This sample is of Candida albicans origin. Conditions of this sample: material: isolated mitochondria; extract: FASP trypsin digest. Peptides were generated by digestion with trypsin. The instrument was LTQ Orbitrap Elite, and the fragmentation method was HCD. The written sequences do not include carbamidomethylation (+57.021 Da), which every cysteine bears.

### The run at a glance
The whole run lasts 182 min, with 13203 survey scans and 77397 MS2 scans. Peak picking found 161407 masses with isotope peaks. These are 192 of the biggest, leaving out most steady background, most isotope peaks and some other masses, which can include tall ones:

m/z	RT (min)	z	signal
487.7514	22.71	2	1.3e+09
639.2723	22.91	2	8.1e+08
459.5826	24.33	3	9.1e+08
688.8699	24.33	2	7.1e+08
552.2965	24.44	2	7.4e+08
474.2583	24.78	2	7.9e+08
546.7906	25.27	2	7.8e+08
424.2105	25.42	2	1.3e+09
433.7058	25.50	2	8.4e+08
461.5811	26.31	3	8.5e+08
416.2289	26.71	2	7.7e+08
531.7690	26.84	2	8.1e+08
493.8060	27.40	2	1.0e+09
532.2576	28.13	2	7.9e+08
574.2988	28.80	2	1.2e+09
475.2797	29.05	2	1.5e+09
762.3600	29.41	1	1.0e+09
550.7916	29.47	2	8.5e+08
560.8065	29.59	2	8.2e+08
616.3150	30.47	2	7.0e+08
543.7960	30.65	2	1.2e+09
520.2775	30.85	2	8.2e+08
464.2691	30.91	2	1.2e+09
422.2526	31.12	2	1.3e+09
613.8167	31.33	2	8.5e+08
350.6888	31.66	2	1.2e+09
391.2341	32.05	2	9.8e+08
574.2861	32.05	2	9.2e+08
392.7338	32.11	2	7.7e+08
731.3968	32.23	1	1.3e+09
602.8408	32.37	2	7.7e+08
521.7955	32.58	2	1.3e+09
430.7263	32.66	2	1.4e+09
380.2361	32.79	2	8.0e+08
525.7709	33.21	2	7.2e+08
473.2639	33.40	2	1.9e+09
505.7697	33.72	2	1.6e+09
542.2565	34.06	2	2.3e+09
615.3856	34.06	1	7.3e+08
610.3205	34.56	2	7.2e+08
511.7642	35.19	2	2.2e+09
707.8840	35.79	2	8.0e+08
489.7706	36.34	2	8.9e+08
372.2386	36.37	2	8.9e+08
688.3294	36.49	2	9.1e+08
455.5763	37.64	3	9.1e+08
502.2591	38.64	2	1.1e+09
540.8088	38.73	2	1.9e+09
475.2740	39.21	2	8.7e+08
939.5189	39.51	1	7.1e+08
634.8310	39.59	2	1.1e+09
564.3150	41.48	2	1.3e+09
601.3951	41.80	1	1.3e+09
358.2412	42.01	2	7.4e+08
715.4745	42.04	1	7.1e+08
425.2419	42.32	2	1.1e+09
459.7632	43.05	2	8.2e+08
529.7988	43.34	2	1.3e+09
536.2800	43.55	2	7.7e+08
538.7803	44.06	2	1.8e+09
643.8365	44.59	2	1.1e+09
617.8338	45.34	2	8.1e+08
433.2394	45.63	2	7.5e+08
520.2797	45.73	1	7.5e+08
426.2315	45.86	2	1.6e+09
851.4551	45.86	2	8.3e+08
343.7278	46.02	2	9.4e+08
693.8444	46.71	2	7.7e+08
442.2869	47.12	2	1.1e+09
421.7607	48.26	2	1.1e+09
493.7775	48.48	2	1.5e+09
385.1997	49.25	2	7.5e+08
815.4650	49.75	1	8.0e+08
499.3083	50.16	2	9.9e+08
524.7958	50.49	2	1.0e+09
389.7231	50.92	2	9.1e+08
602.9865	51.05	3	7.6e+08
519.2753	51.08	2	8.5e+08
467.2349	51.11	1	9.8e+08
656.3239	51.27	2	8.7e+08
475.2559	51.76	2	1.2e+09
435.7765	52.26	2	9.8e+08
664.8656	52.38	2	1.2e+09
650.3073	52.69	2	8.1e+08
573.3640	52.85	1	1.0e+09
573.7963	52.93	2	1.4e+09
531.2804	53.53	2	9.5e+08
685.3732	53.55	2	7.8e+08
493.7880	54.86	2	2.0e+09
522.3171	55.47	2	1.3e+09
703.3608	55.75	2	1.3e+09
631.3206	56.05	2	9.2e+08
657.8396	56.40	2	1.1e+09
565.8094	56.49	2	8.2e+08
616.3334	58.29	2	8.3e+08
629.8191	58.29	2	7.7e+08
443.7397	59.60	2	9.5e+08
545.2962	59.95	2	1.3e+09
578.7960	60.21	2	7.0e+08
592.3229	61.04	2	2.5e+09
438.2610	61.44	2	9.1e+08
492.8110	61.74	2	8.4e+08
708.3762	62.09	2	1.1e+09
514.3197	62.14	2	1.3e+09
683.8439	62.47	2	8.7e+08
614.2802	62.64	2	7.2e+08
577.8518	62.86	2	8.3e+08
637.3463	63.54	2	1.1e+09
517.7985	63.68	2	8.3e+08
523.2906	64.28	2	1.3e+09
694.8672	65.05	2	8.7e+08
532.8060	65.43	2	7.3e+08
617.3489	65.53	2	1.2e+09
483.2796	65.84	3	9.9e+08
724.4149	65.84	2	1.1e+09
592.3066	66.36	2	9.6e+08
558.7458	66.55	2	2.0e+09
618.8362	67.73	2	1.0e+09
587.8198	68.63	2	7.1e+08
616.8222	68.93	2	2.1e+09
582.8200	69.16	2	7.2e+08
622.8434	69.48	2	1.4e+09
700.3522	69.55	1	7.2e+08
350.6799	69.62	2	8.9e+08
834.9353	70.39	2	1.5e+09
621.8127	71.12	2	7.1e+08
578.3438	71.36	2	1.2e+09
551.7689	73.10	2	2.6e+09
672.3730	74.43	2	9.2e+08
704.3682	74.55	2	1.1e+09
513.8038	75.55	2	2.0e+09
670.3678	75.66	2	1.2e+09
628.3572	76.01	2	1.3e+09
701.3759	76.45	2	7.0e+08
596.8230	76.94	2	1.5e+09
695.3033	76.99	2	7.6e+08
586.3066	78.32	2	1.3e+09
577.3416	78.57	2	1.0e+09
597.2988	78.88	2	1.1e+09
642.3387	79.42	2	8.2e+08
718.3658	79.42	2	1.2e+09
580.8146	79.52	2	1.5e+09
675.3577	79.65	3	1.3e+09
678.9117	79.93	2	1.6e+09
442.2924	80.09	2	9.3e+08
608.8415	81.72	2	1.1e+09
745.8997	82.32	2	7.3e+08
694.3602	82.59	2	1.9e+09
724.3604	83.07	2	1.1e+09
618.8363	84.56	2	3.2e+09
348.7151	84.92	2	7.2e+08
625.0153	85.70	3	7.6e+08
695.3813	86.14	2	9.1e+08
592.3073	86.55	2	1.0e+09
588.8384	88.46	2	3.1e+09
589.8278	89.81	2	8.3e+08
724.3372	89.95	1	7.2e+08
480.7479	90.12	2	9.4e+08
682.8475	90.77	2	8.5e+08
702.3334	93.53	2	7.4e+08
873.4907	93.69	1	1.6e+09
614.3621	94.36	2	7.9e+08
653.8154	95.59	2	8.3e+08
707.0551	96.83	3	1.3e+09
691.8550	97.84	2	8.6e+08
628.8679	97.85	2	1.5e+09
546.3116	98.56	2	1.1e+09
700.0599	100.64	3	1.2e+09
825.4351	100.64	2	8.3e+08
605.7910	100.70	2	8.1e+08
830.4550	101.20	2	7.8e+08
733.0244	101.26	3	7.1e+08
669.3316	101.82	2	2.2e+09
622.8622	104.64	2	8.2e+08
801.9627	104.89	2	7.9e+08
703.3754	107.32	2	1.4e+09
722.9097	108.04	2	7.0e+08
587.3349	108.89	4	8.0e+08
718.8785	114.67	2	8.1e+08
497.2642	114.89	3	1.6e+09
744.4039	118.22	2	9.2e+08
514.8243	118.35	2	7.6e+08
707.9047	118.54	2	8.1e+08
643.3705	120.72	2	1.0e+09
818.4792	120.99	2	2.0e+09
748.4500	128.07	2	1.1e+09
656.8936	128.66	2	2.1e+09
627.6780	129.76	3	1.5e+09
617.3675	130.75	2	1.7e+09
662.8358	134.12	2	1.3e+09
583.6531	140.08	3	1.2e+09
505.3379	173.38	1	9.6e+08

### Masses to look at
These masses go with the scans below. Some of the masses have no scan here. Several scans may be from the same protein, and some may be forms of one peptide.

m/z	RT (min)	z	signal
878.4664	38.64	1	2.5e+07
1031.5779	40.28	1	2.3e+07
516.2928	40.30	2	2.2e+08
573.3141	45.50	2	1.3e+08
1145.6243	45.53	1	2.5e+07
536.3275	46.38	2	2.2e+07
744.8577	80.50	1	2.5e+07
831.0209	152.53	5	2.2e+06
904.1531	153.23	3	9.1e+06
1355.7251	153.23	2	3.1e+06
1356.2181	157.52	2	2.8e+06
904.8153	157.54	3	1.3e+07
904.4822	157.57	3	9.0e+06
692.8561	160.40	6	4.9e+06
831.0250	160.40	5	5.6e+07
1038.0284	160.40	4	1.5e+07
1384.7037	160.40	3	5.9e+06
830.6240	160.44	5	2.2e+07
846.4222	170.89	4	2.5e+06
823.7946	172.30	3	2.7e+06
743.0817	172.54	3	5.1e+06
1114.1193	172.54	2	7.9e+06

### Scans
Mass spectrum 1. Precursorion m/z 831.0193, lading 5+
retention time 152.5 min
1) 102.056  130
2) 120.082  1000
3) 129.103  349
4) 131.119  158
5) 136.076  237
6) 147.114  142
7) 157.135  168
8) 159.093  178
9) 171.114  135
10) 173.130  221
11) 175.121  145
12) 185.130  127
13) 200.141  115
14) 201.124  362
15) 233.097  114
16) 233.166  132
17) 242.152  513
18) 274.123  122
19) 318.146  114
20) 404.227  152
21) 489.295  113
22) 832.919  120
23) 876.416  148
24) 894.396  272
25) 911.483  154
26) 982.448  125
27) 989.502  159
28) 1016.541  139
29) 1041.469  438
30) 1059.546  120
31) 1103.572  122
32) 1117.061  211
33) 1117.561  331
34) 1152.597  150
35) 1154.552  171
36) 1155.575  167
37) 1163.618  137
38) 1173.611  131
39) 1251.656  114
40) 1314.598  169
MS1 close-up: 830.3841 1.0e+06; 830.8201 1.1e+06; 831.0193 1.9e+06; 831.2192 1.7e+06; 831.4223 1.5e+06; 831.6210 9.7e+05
Interpretation: LQVADNKDEAASNISTFLN(deam)SSIVEHDVPVEFFEDLKK isolated at M+1
Confidence: possible
Matched peaks:
102.06,Imm-E
120.08,Imm-F
129.10,y1-H2O
147.11,y1
242.15,b2
1059.55,y18++
1117.06,y19++
1117.56,y19++ isotope
1155.58,b11
1173.61,y20++

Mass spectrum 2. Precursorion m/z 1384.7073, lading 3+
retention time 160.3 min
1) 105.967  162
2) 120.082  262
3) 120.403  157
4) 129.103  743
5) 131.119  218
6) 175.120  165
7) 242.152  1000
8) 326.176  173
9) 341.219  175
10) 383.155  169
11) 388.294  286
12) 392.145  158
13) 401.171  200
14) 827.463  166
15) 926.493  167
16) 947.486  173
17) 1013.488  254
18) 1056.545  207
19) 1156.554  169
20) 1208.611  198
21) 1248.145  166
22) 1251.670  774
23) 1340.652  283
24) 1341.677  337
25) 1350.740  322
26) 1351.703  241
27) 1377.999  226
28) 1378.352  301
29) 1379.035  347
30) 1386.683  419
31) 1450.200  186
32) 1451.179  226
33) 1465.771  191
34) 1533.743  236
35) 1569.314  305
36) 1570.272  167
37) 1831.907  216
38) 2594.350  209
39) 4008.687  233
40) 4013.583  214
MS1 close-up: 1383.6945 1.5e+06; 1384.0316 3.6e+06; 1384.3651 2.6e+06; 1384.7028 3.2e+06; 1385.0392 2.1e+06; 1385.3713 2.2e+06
Interpretation: LQVADNKDEAASNISTFLNSSIVEHDVPVEFFEDLKK isolated at M+3
Confidence: possible
Could also be: LQVADN(deam)KDEAASNISTFLNSSIVEHDVPVEFFEDLKK isolated at M+2 - unlikely; LQVADNKDEAASNISTFLN(deam)SSIVEHDVPVEFFEDLKK isolated at M+2 - unlikely; LQVADNKDEAASN(deam)ISTFLNSSIVEHDVPVEFFEDLKK isolated at M+2 - unlikely
Matched peaks (best match):
120.08,Imm-F
129.10,y1-H2O
242.15,b2
341.22,b3
388.29,y3
392.15,internal-FED
926.49,y7
1013.49,b9
1251.67,y10
1350.74,y11
1378.00,p-NH3+++
1465.77,y12

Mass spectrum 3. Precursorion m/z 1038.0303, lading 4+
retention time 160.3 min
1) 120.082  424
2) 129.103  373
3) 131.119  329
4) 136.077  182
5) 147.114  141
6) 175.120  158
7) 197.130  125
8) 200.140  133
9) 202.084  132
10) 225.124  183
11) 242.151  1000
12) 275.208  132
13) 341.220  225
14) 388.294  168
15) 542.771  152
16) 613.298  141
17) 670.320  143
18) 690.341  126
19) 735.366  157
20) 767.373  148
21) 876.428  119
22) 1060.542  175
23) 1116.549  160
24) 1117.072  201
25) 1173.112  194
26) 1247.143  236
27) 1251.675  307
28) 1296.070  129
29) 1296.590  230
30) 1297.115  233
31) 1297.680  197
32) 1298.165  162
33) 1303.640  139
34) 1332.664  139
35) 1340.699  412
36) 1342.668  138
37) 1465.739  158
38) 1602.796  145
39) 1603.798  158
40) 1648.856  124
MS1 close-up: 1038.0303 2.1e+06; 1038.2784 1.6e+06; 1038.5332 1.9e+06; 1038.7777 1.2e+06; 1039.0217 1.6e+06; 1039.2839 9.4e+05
Interpretation: LQVADNKDEAASNISTFLNSSIVEHDVPVEFFEDLKK
Confidence: probable
Matched peaks:
120.08,Imm-F
129.10,y1-H2O
147.11,y1
197.13,internal-VP
202.08,internal-SN
225.12,b2-NH3
242.15,b2
275.21,y2
341.22,b3
388.29,y3
542.77,b10++
613.30,b12-NH3++
670.32,b13-NH3++
735.37,b14++
1116.55,y19++
1173.11,y20++
1251.68,y10
1340.70,y23++
1342.67,b25++
1465.74,y12
1602.80,y13
1603.80,b30-NH3++

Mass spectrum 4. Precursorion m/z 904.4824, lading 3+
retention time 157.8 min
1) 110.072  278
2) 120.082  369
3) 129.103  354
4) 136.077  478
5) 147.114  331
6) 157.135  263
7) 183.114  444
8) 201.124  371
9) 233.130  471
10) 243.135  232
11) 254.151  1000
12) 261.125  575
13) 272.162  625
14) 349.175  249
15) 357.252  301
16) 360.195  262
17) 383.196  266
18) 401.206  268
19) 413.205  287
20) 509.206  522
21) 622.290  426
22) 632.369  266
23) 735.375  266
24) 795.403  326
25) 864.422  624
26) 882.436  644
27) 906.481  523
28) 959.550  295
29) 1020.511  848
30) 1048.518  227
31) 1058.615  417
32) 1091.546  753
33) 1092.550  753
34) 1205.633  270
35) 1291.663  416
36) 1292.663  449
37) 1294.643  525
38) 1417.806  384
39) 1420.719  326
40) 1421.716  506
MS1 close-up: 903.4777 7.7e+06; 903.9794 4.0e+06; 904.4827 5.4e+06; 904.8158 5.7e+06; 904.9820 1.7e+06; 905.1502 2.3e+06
Interpretation: HIASTN(deam)GLSPSVEPYVVDLVSEVAVK
Confidence: likely
Matched peaks:
110.07,Imm-H
129.10,y1-H2O
136.08,Imm-Y
147.11,y1
254.15,internal-IAS-H2O
272.16,internal-IAS
360.20,internal-PYV
413.21,internal-PSVE
632.37,y6
795.40,b8
864.42,b9-H2O
882.44,b9
959.55,y9
1048.52,b11-H2O
1058.62,y10
1294.64,b13
1417.81,y13

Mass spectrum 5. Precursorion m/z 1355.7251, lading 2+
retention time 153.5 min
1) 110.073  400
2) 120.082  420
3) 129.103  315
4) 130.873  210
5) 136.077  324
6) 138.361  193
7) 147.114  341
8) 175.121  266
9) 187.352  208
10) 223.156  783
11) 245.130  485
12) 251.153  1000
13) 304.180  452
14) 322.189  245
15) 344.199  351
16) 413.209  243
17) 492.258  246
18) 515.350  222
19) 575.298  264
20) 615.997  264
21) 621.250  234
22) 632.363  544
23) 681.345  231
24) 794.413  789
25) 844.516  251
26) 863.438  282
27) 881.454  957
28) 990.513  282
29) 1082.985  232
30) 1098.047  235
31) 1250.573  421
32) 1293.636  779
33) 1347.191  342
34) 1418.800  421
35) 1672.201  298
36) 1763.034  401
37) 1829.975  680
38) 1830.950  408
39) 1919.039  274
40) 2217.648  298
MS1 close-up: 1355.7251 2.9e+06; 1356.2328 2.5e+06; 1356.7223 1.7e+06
Interpretation: HIASTNGLSPSVEPYVVDLVSEVAVK
Confidence: probable
Matched peaks:
110.07,Imm-H
129.10,y1-H2O
136.08,Imm-Y
147.11,y1
223.16,a2
251.15,b2
304.18,b3-H2O
322.19,b3
492.26,b5-H2O
632.36,y6
794.41,b8
844.52,y8
863.44,b9-H2O
881.45,b9
990.51,b19++
1293.64,b13
1347.19,p-NH3++
1829.98,y17

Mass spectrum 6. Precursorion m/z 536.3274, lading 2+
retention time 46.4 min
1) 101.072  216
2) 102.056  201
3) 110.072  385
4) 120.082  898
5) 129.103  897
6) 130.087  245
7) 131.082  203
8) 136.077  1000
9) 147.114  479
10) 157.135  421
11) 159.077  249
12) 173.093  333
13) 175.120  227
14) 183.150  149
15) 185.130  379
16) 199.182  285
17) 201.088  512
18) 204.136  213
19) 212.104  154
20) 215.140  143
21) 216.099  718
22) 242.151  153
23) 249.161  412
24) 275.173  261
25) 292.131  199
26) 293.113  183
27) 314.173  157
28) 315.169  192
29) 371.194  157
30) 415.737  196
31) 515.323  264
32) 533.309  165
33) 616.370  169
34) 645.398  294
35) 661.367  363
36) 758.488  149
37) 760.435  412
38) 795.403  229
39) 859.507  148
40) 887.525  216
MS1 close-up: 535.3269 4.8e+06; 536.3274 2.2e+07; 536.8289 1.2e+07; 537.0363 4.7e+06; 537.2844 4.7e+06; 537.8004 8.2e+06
Interpretation: IASAITPTAVK
Confidence: likely
Matched peaks:
129.10,y1-H2O
130.09,y1-NH3
147.11,y1
157.14,a2
185.13,b2
249.16,y5-H2O++
371.19,internal-TPTA
515.32,y5
616.37,y6
887.53,y9

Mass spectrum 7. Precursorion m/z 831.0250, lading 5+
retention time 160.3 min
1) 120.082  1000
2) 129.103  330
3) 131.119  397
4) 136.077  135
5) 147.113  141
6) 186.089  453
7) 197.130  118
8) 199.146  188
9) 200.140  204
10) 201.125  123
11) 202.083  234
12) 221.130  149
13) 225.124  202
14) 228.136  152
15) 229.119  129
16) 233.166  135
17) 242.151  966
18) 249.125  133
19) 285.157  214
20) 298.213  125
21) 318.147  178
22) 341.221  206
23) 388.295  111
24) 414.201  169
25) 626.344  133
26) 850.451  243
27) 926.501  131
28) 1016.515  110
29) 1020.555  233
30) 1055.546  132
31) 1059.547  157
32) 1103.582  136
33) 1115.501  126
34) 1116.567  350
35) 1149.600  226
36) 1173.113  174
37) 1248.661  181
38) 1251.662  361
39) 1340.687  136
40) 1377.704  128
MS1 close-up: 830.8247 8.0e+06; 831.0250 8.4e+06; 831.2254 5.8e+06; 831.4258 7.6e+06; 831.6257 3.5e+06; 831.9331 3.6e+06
Interpretation: LQVADNKDEAASNISTFLNSSIVEHDVPVEFFEDLKK isolated at M+2
Confidence: probable
Matched peaks:
120.08,Imm-F
129.10,y1-H2O
147.11,y1
197.13,internal-VP
200.14,internal-QV-CO
201.13,internal-IS
202.08,internal-SN
221.13,internal-TF-CO
225.12,b2-NH3
228.14,internal-QV
229.12,internal-VE
242.15,b2
249.13,internal-TF
341.22,b3
388.30,y3
414.20,internal-QVAD
626.34,y10++
926.50,y7
1016.52,b19++
1055.55,y8
1059.55,y18++
1116.57,y19++
1173.11,y20++
1251.66,y10
1340.69,y23++

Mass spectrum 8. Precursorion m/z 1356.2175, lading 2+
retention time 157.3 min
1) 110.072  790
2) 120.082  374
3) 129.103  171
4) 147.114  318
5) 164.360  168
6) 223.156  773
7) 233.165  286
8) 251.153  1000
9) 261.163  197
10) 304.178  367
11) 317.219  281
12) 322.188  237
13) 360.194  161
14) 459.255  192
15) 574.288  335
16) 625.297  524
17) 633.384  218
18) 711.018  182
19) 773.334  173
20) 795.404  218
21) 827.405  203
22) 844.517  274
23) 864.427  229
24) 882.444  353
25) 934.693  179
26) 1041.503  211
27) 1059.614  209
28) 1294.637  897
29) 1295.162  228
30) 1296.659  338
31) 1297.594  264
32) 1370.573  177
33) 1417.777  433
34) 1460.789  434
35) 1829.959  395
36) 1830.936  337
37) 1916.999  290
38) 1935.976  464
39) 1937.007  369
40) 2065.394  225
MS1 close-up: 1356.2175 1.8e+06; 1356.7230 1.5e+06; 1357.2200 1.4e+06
Compared with scan 5, this peptide measures about 0.98 Da heavier. Shared peaks include that scan's b2, b3, y1, y8 and y17. Shifted by that mass: scan 5's b8 to 795.40, b9 to 882.44, b13 to 1294.64.
Interpretation: HIASTN(deam)GLSPSVEPYVVDLVSEVAVK
Confidence: probable
Matched peaks:
110.07,Imm-H
129.10,y1-H2O
147.11,y1
223.16,a2
251.15,b2
304.18,b3-H2O
317.22,y3
322.19,b3
360.19,internal-PYV
574.29,internal-PYVVD
625.30,b6
795.40,b8
827.41,b16++
844.52,y8
864.43,b9-H2O
882.44,b9
1294.64,b13
1417.78,y13
1829.96,y17
1917.00,y18

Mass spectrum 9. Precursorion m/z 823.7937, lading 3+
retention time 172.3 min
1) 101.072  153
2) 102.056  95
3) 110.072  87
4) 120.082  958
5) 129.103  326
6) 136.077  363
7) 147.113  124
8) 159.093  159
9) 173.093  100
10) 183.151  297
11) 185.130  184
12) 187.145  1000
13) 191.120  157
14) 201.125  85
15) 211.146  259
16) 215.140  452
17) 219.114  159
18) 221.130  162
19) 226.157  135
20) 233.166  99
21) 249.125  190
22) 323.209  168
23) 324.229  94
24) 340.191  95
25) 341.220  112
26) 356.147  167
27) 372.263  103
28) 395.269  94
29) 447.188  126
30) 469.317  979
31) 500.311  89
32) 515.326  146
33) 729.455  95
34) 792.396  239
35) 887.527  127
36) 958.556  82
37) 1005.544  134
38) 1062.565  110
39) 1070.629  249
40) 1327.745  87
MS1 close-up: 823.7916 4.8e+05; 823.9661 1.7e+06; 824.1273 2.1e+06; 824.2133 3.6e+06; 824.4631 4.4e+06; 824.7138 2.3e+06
Interpretation: NKDVQTAASDALLAIASAITPTAVK
Confidence: possible
Matched peaks:
101.07,Imm-Q
129.10,y1-H2O
147.11,y1
201.13,y4-NH3++
515.33,y5
729.46,y7
887.53,y9
958.56,y10

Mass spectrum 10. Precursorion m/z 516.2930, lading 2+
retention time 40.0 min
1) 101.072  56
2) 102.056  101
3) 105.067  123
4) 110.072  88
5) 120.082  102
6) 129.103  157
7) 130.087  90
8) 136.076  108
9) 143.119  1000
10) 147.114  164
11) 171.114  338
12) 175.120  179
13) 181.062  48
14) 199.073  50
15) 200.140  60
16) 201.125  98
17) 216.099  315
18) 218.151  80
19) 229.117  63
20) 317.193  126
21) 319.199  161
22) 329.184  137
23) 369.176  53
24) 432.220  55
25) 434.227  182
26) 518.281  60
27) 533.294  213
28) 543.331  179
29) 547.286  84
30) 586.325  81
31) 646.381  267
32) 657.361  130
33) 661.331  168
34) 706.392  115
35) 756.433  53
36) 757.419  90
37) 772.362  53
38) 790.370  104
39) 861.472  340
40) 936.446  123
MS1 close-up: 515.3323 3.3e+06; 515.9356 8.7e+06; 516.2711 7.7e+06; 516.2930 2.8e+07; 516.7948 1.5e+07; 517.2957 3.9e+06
Interpretation: AVSQLVDTAK
Confidence: confident
Matched peaks:
101.07,Imm-Q
129.10,y1-H2O
130.09,y1-NH3
143.12,a2
147.11,y1
171.11,b2
200.14,y2-H2O
201.13,y2-NH3
216.10,internal-SQ
218.15,y2
319.20,y3
329.18,internal-SQL
369.18,b4-NH3
434.23,y4
533.29,y5
646.38,y6
756.43,y7-H2O
757.42,y7-NH3
861.47,y8

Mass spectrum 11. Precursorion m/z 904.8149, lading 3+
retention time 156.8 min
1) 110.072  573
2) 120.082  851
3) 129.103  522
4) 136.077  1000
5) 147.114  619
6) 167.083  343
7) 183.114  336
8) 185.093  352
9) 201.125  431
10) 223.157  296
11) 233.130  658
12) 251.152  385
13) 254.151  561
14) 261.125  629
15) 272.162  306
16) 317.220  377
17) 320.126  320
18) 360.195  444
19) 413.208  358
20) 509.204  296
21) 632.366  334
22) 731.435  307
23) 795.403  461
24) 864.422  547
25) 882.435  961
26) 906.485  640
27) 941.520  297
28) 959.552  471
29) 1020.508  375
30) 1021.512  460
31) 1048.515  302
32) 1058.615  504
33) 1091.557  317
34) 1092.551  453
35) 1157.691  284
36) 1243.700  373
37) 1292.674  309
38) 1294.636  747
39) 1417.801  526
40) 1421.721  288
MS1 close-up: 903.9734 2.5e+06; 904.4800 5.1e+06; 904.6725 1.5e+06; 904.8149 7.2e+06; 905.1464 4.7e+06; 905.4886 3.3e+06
Interpretation: HIASTN(deam)GLSPSVEPYVVDLVSEVAVK isolated at M+1
Confidence: probable
Matched peaks:
110.07,Imm-H
129.10,y1-H2O
136.08,Imm-Y
147.11,y1
167.08,internal-SP-H2O
183.11,internal-LS-H2O
185.09,internal-SP
201.13,internal-LS
223.16,a2
233.13,internal-PY-CO
251.15,b2
254.15,internal-IAS-H2O
261.13,internal-PY
272.16,internal-IAS
317.22,y3
360.20,internal-PYV
413.21,internal-PSVE
632.37,y6
731.44,y7
795.40,b8
864.42,b9-H2O
882.44,b9
959.55,y9
1048.52,b11-H2O
1058.62,y10
1157.69,y11
1294.64,b13
1417.80,y13

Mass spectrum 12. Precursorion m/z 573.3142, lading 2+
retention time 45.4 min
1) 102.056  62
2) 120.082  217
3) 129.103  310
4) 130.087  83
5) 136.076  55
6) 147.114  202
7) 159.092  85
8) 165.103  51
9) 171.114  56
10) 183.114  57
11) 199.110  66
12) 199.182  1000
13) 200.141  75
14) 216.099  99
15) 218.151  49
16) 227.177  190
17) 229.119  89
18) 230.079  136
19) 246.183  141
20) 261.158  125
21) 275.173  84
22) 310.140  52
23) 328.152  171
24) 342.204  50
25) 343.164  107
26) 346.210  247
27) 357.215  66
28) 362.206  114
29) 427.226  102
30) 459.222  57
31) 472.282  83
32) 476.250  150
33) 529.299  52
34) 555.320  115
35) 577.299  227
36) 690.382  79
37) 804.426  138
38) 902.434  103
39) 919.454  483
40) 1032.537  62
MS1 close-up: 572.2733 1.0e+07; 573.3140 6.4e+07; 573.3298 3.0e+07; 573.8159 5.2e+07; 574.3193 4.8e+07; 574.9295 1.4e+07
Interpretation: LIDNLTNTNK
Confidence: confident
Matched peaks:
129.10,y1-H2O
130.09,y1-NH3
147.11,y1
199.18,a2
216.10,internal-TN
227.18,b2
229.12,internal-ID
230.08,internal-DN
261.16,y2
342.20,b3
343.16,internal-IDN
362.21,y3
459.22,y4-NH3
476.25,y4
577.30,y5
690.38,y6
804.43,y7
902.43,y8-NH3
919.45,y8
1032.54,y9

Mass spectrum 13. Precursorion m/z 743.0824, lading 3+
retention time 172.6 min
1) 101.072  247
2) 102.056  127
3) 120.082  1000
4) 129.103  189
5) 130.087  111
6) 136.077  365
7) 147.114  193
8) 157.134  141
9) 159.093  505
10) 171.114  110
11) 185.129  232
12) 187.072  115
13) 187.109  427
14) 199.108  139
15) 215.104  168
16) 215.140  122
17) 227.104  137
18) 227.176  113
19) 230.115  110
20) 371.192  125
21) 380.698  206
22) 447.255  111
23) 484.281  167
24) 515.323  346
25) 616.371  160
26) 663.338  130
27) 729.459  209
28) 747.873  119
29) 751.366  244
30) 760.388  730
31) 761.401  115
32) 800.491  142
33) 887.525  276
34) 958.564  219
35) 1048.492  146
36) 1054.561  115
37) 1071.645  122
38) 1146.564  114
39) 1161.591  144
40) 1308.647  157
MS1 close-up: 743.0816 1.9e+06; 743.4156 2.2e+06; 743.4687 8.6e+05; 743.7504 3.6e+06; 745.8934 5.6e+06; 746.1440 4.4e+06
Interpretation: DVQTAASDALLAIASAITPTAVK
Confidence: probable
Matched peaks:
101.07,Imm-Q
129.10,y1-H2O
130.09,y1-NH3
147.11,y1
187.11,a2
215.10,b2
230.12,internal-AAS
371.19,internal-TPTA
515.32,y5
616.37,y6
729.46,y7
800.49,y8
887.53,y9
958.56,y10
1071.65,y11

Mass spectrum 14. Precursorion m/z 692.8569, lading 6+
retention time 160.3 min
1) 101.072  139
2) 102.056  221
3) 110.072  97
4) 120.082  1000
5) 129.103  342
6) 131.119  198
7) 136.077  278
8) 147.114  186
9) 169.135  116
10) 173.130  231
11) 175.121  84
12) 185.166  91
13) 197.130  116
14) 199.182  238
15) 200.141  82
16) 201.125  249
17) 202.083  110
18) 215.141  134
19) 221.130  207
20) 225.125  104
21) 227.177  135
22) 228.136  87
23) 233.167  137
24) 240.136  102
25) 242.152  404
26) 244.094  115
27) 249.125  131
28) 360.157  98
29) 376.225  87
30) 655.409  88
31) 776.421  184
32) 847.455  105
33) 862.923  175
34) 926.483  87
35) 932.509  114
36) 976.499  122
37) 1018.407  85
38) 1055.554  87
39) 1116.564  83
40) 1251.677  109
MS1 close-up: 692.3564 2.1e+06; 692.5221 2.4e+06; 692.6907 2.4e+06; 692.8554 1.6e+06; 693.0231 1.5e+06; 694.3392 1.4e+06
Interpretation: LQVADNKDEAASNISTFLNSSIVEHDVPVEFFEDLKK isolated at M+3
Confidence: possible
Matched peaks:
101.07,Imm-Q
102.06,Imm-E
110.07,Imm-H
120.08,Imm-F
129.10,y1-H2O
147.11,y1
225.13,b2-NH3
242.15,b2
926.48,y7
1055.55,y8
1116.56,y19++
1251.68,y10

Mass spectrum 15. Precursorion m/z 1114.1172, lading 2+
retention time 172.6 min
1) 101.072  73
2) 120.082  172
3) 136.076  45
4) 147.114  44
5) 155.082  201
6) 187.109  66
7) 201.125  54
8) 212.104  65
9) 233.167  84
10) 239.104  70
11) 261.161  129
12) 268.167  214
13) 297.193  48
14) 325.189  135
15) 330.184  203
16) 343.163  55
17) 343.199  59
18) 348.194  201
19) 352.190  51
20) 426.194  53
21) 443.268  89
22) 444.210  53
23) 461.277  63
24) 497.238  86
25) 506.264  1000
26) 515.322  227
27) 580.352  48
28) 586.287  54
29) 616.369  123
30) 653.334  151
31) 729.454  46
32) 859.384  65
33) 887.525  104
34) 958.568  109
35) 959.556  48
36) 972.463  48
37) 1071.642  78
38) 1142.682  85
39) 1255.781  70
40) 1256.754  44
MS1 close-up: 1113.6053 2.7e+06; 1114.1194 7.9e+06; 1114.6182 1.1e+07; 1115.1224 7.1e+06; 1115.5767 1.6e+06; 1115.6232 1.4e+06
Same neutral mass as scan 13, in a different charge state and at about the same time. The peaks in common include that scan's y1, y5, y6, y7, y9, y10 and y11.
Interpretation: DVQTAASDALLAIASAITPTAVK
Confidence: confident
Matched peaks:
101.07,Imm-Q
147.11,y1
187.11,a2
343.16,b3
343.20,internal-AIAS
444.21,b4
497.24,b5-H2O
515.32,y5
586.29,b6
616.37,y6
729.45,y7
859.38,b9
887.53,y9
958.57,y10
972.46,b10
1071.64,y11
1142.68,y12

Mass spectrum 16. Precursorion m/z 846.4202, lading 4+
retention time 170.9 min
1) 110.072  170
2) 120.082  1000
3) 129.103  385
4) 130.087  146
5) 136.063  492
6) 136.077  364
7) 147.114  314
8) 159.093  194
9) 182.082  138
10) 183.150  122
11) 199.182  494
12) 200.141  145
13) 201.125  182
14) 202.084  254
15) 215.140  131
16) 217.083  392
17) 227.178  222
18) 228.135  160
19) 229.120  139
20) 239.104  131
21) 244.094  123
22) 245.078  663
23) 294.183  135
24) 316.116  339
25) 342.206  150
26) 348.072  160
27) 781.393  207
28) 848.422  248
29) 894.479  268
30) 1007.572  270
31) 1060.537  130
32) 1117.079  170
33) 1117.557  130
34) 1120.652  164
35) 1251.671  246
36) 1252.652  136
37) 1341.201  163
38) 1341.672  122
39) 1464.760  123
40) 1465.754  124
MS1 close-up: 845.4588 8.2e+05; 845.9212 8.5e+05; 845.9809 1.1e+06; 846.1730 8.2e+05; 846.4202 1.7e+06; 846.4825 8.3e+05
Interpretation: DEAASNISTFLN(deam)SSIVEHDVPVEFFEDLKK isolated at M+1
Confidence: possible
Could also be: DEAASN(deam)ISTFLNSSIVEHDVPVEFFEDLKK isolated at M+1 - unlikely
Matched peaks (best match):
110.07,Imm-H
120.08,Imm-F
129.10,y1-H2O
130.09,y1-NH3
147.11,y1
217.08,a2
245.08,b2
316.12,b3
342.21,internal-IVE
1251.67,y10
1465.75,y12

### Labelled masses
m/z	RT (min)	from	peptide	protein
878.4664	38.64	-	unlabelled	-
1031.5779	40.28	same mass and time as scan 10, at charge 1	AVSQLVDTAK	CEF3
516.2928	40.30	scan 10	AVSQLVDTAK	CEF3
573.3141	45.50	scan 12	LIDNLTNTNK	CEF3
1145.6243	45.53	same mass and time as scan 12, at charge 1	LIDNLTNTNK	CEF3
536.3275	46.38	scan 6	IASAITPTAVK (uncertain)	CEF3, if the peptide is right
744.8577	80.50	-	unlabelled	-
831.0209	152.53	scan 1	LQVADNKDEAASNISTFLN(deam)SSIVEHDVPVEFFEDLKK isolated at M+1 (uncertain)	CEF3, if the peptide is right
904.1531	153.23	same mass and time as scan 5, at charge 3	HIASTNGLSPSVEPYVVDLVSEVAVK	CEF3
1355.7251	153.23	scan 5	HIASTNGLSPSVEPYVVDLVSEVAVK	CEF3
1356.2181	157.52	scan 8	HIASTN(deam)GLSPSVEPYVVDLVSEVAVK	CEF3
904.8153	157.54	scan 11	HIASTN(deam)GLSPSVEPYVVDLVSEVAVK isolated at M+1	CEF3
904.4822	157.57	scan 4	HIASTN(deam)GLSPSVEPYVVDLVSEVAVK (uncertain)	CEF3, if the peptide is right
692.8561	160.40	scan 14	LQVADNKDEAASNISTFLNSSIVEHDVPVEFFEDLKK isolated at M+3 (uncertain)	CEF3, if the peptide is right
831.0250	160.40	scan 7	LQVADNKDEAASNISTFLNSSIVEHDVPVEFFEDLKK isolated at M+2	CEF3
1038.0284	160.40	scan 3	LQVADNKDEAASNISTFLNSSIVEHDVPVEFFEDLKK	CEF3
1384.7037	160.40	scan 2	LQVADNKDEAASNISTFLNSSIVEHDVPVEFFEDLKK isolated at M+3 (uncertain)	CEF3
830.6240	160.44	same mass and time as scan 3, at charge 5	LQVADNKDEAASNISTFLNSSIVEHDVPVEFFEDLKK	CEF3
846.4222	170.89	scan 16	DEAASNISTFLN(deam)SSIVEHDVPVEFFEDLKK isolated at M+1 (only a guess)	CEF3, if the peptide is right
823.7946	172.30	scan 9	NKDVQTAASDALLAIASAITPTAVK (uncertain)	CEF3, if the peptide is right
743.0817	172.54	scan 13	DVQTAASDALLAIASAITPTAVK	CEF3
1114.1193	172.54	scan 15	DVQTAASDALLAIASAITPTAVK	CEF3

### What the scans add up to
- Scans 2, 3, 5, 7, 8, 10, 11, 12, 13 and 15: 5 peptides of Elongation factor 3 (CEF3, P25997). These scans cover residues 21-57, 76-101, 108-130, 136-145 and 155-164 of its 1050 residues. Scans 1, 4, 6, 9, 14 and 16 may belong here too.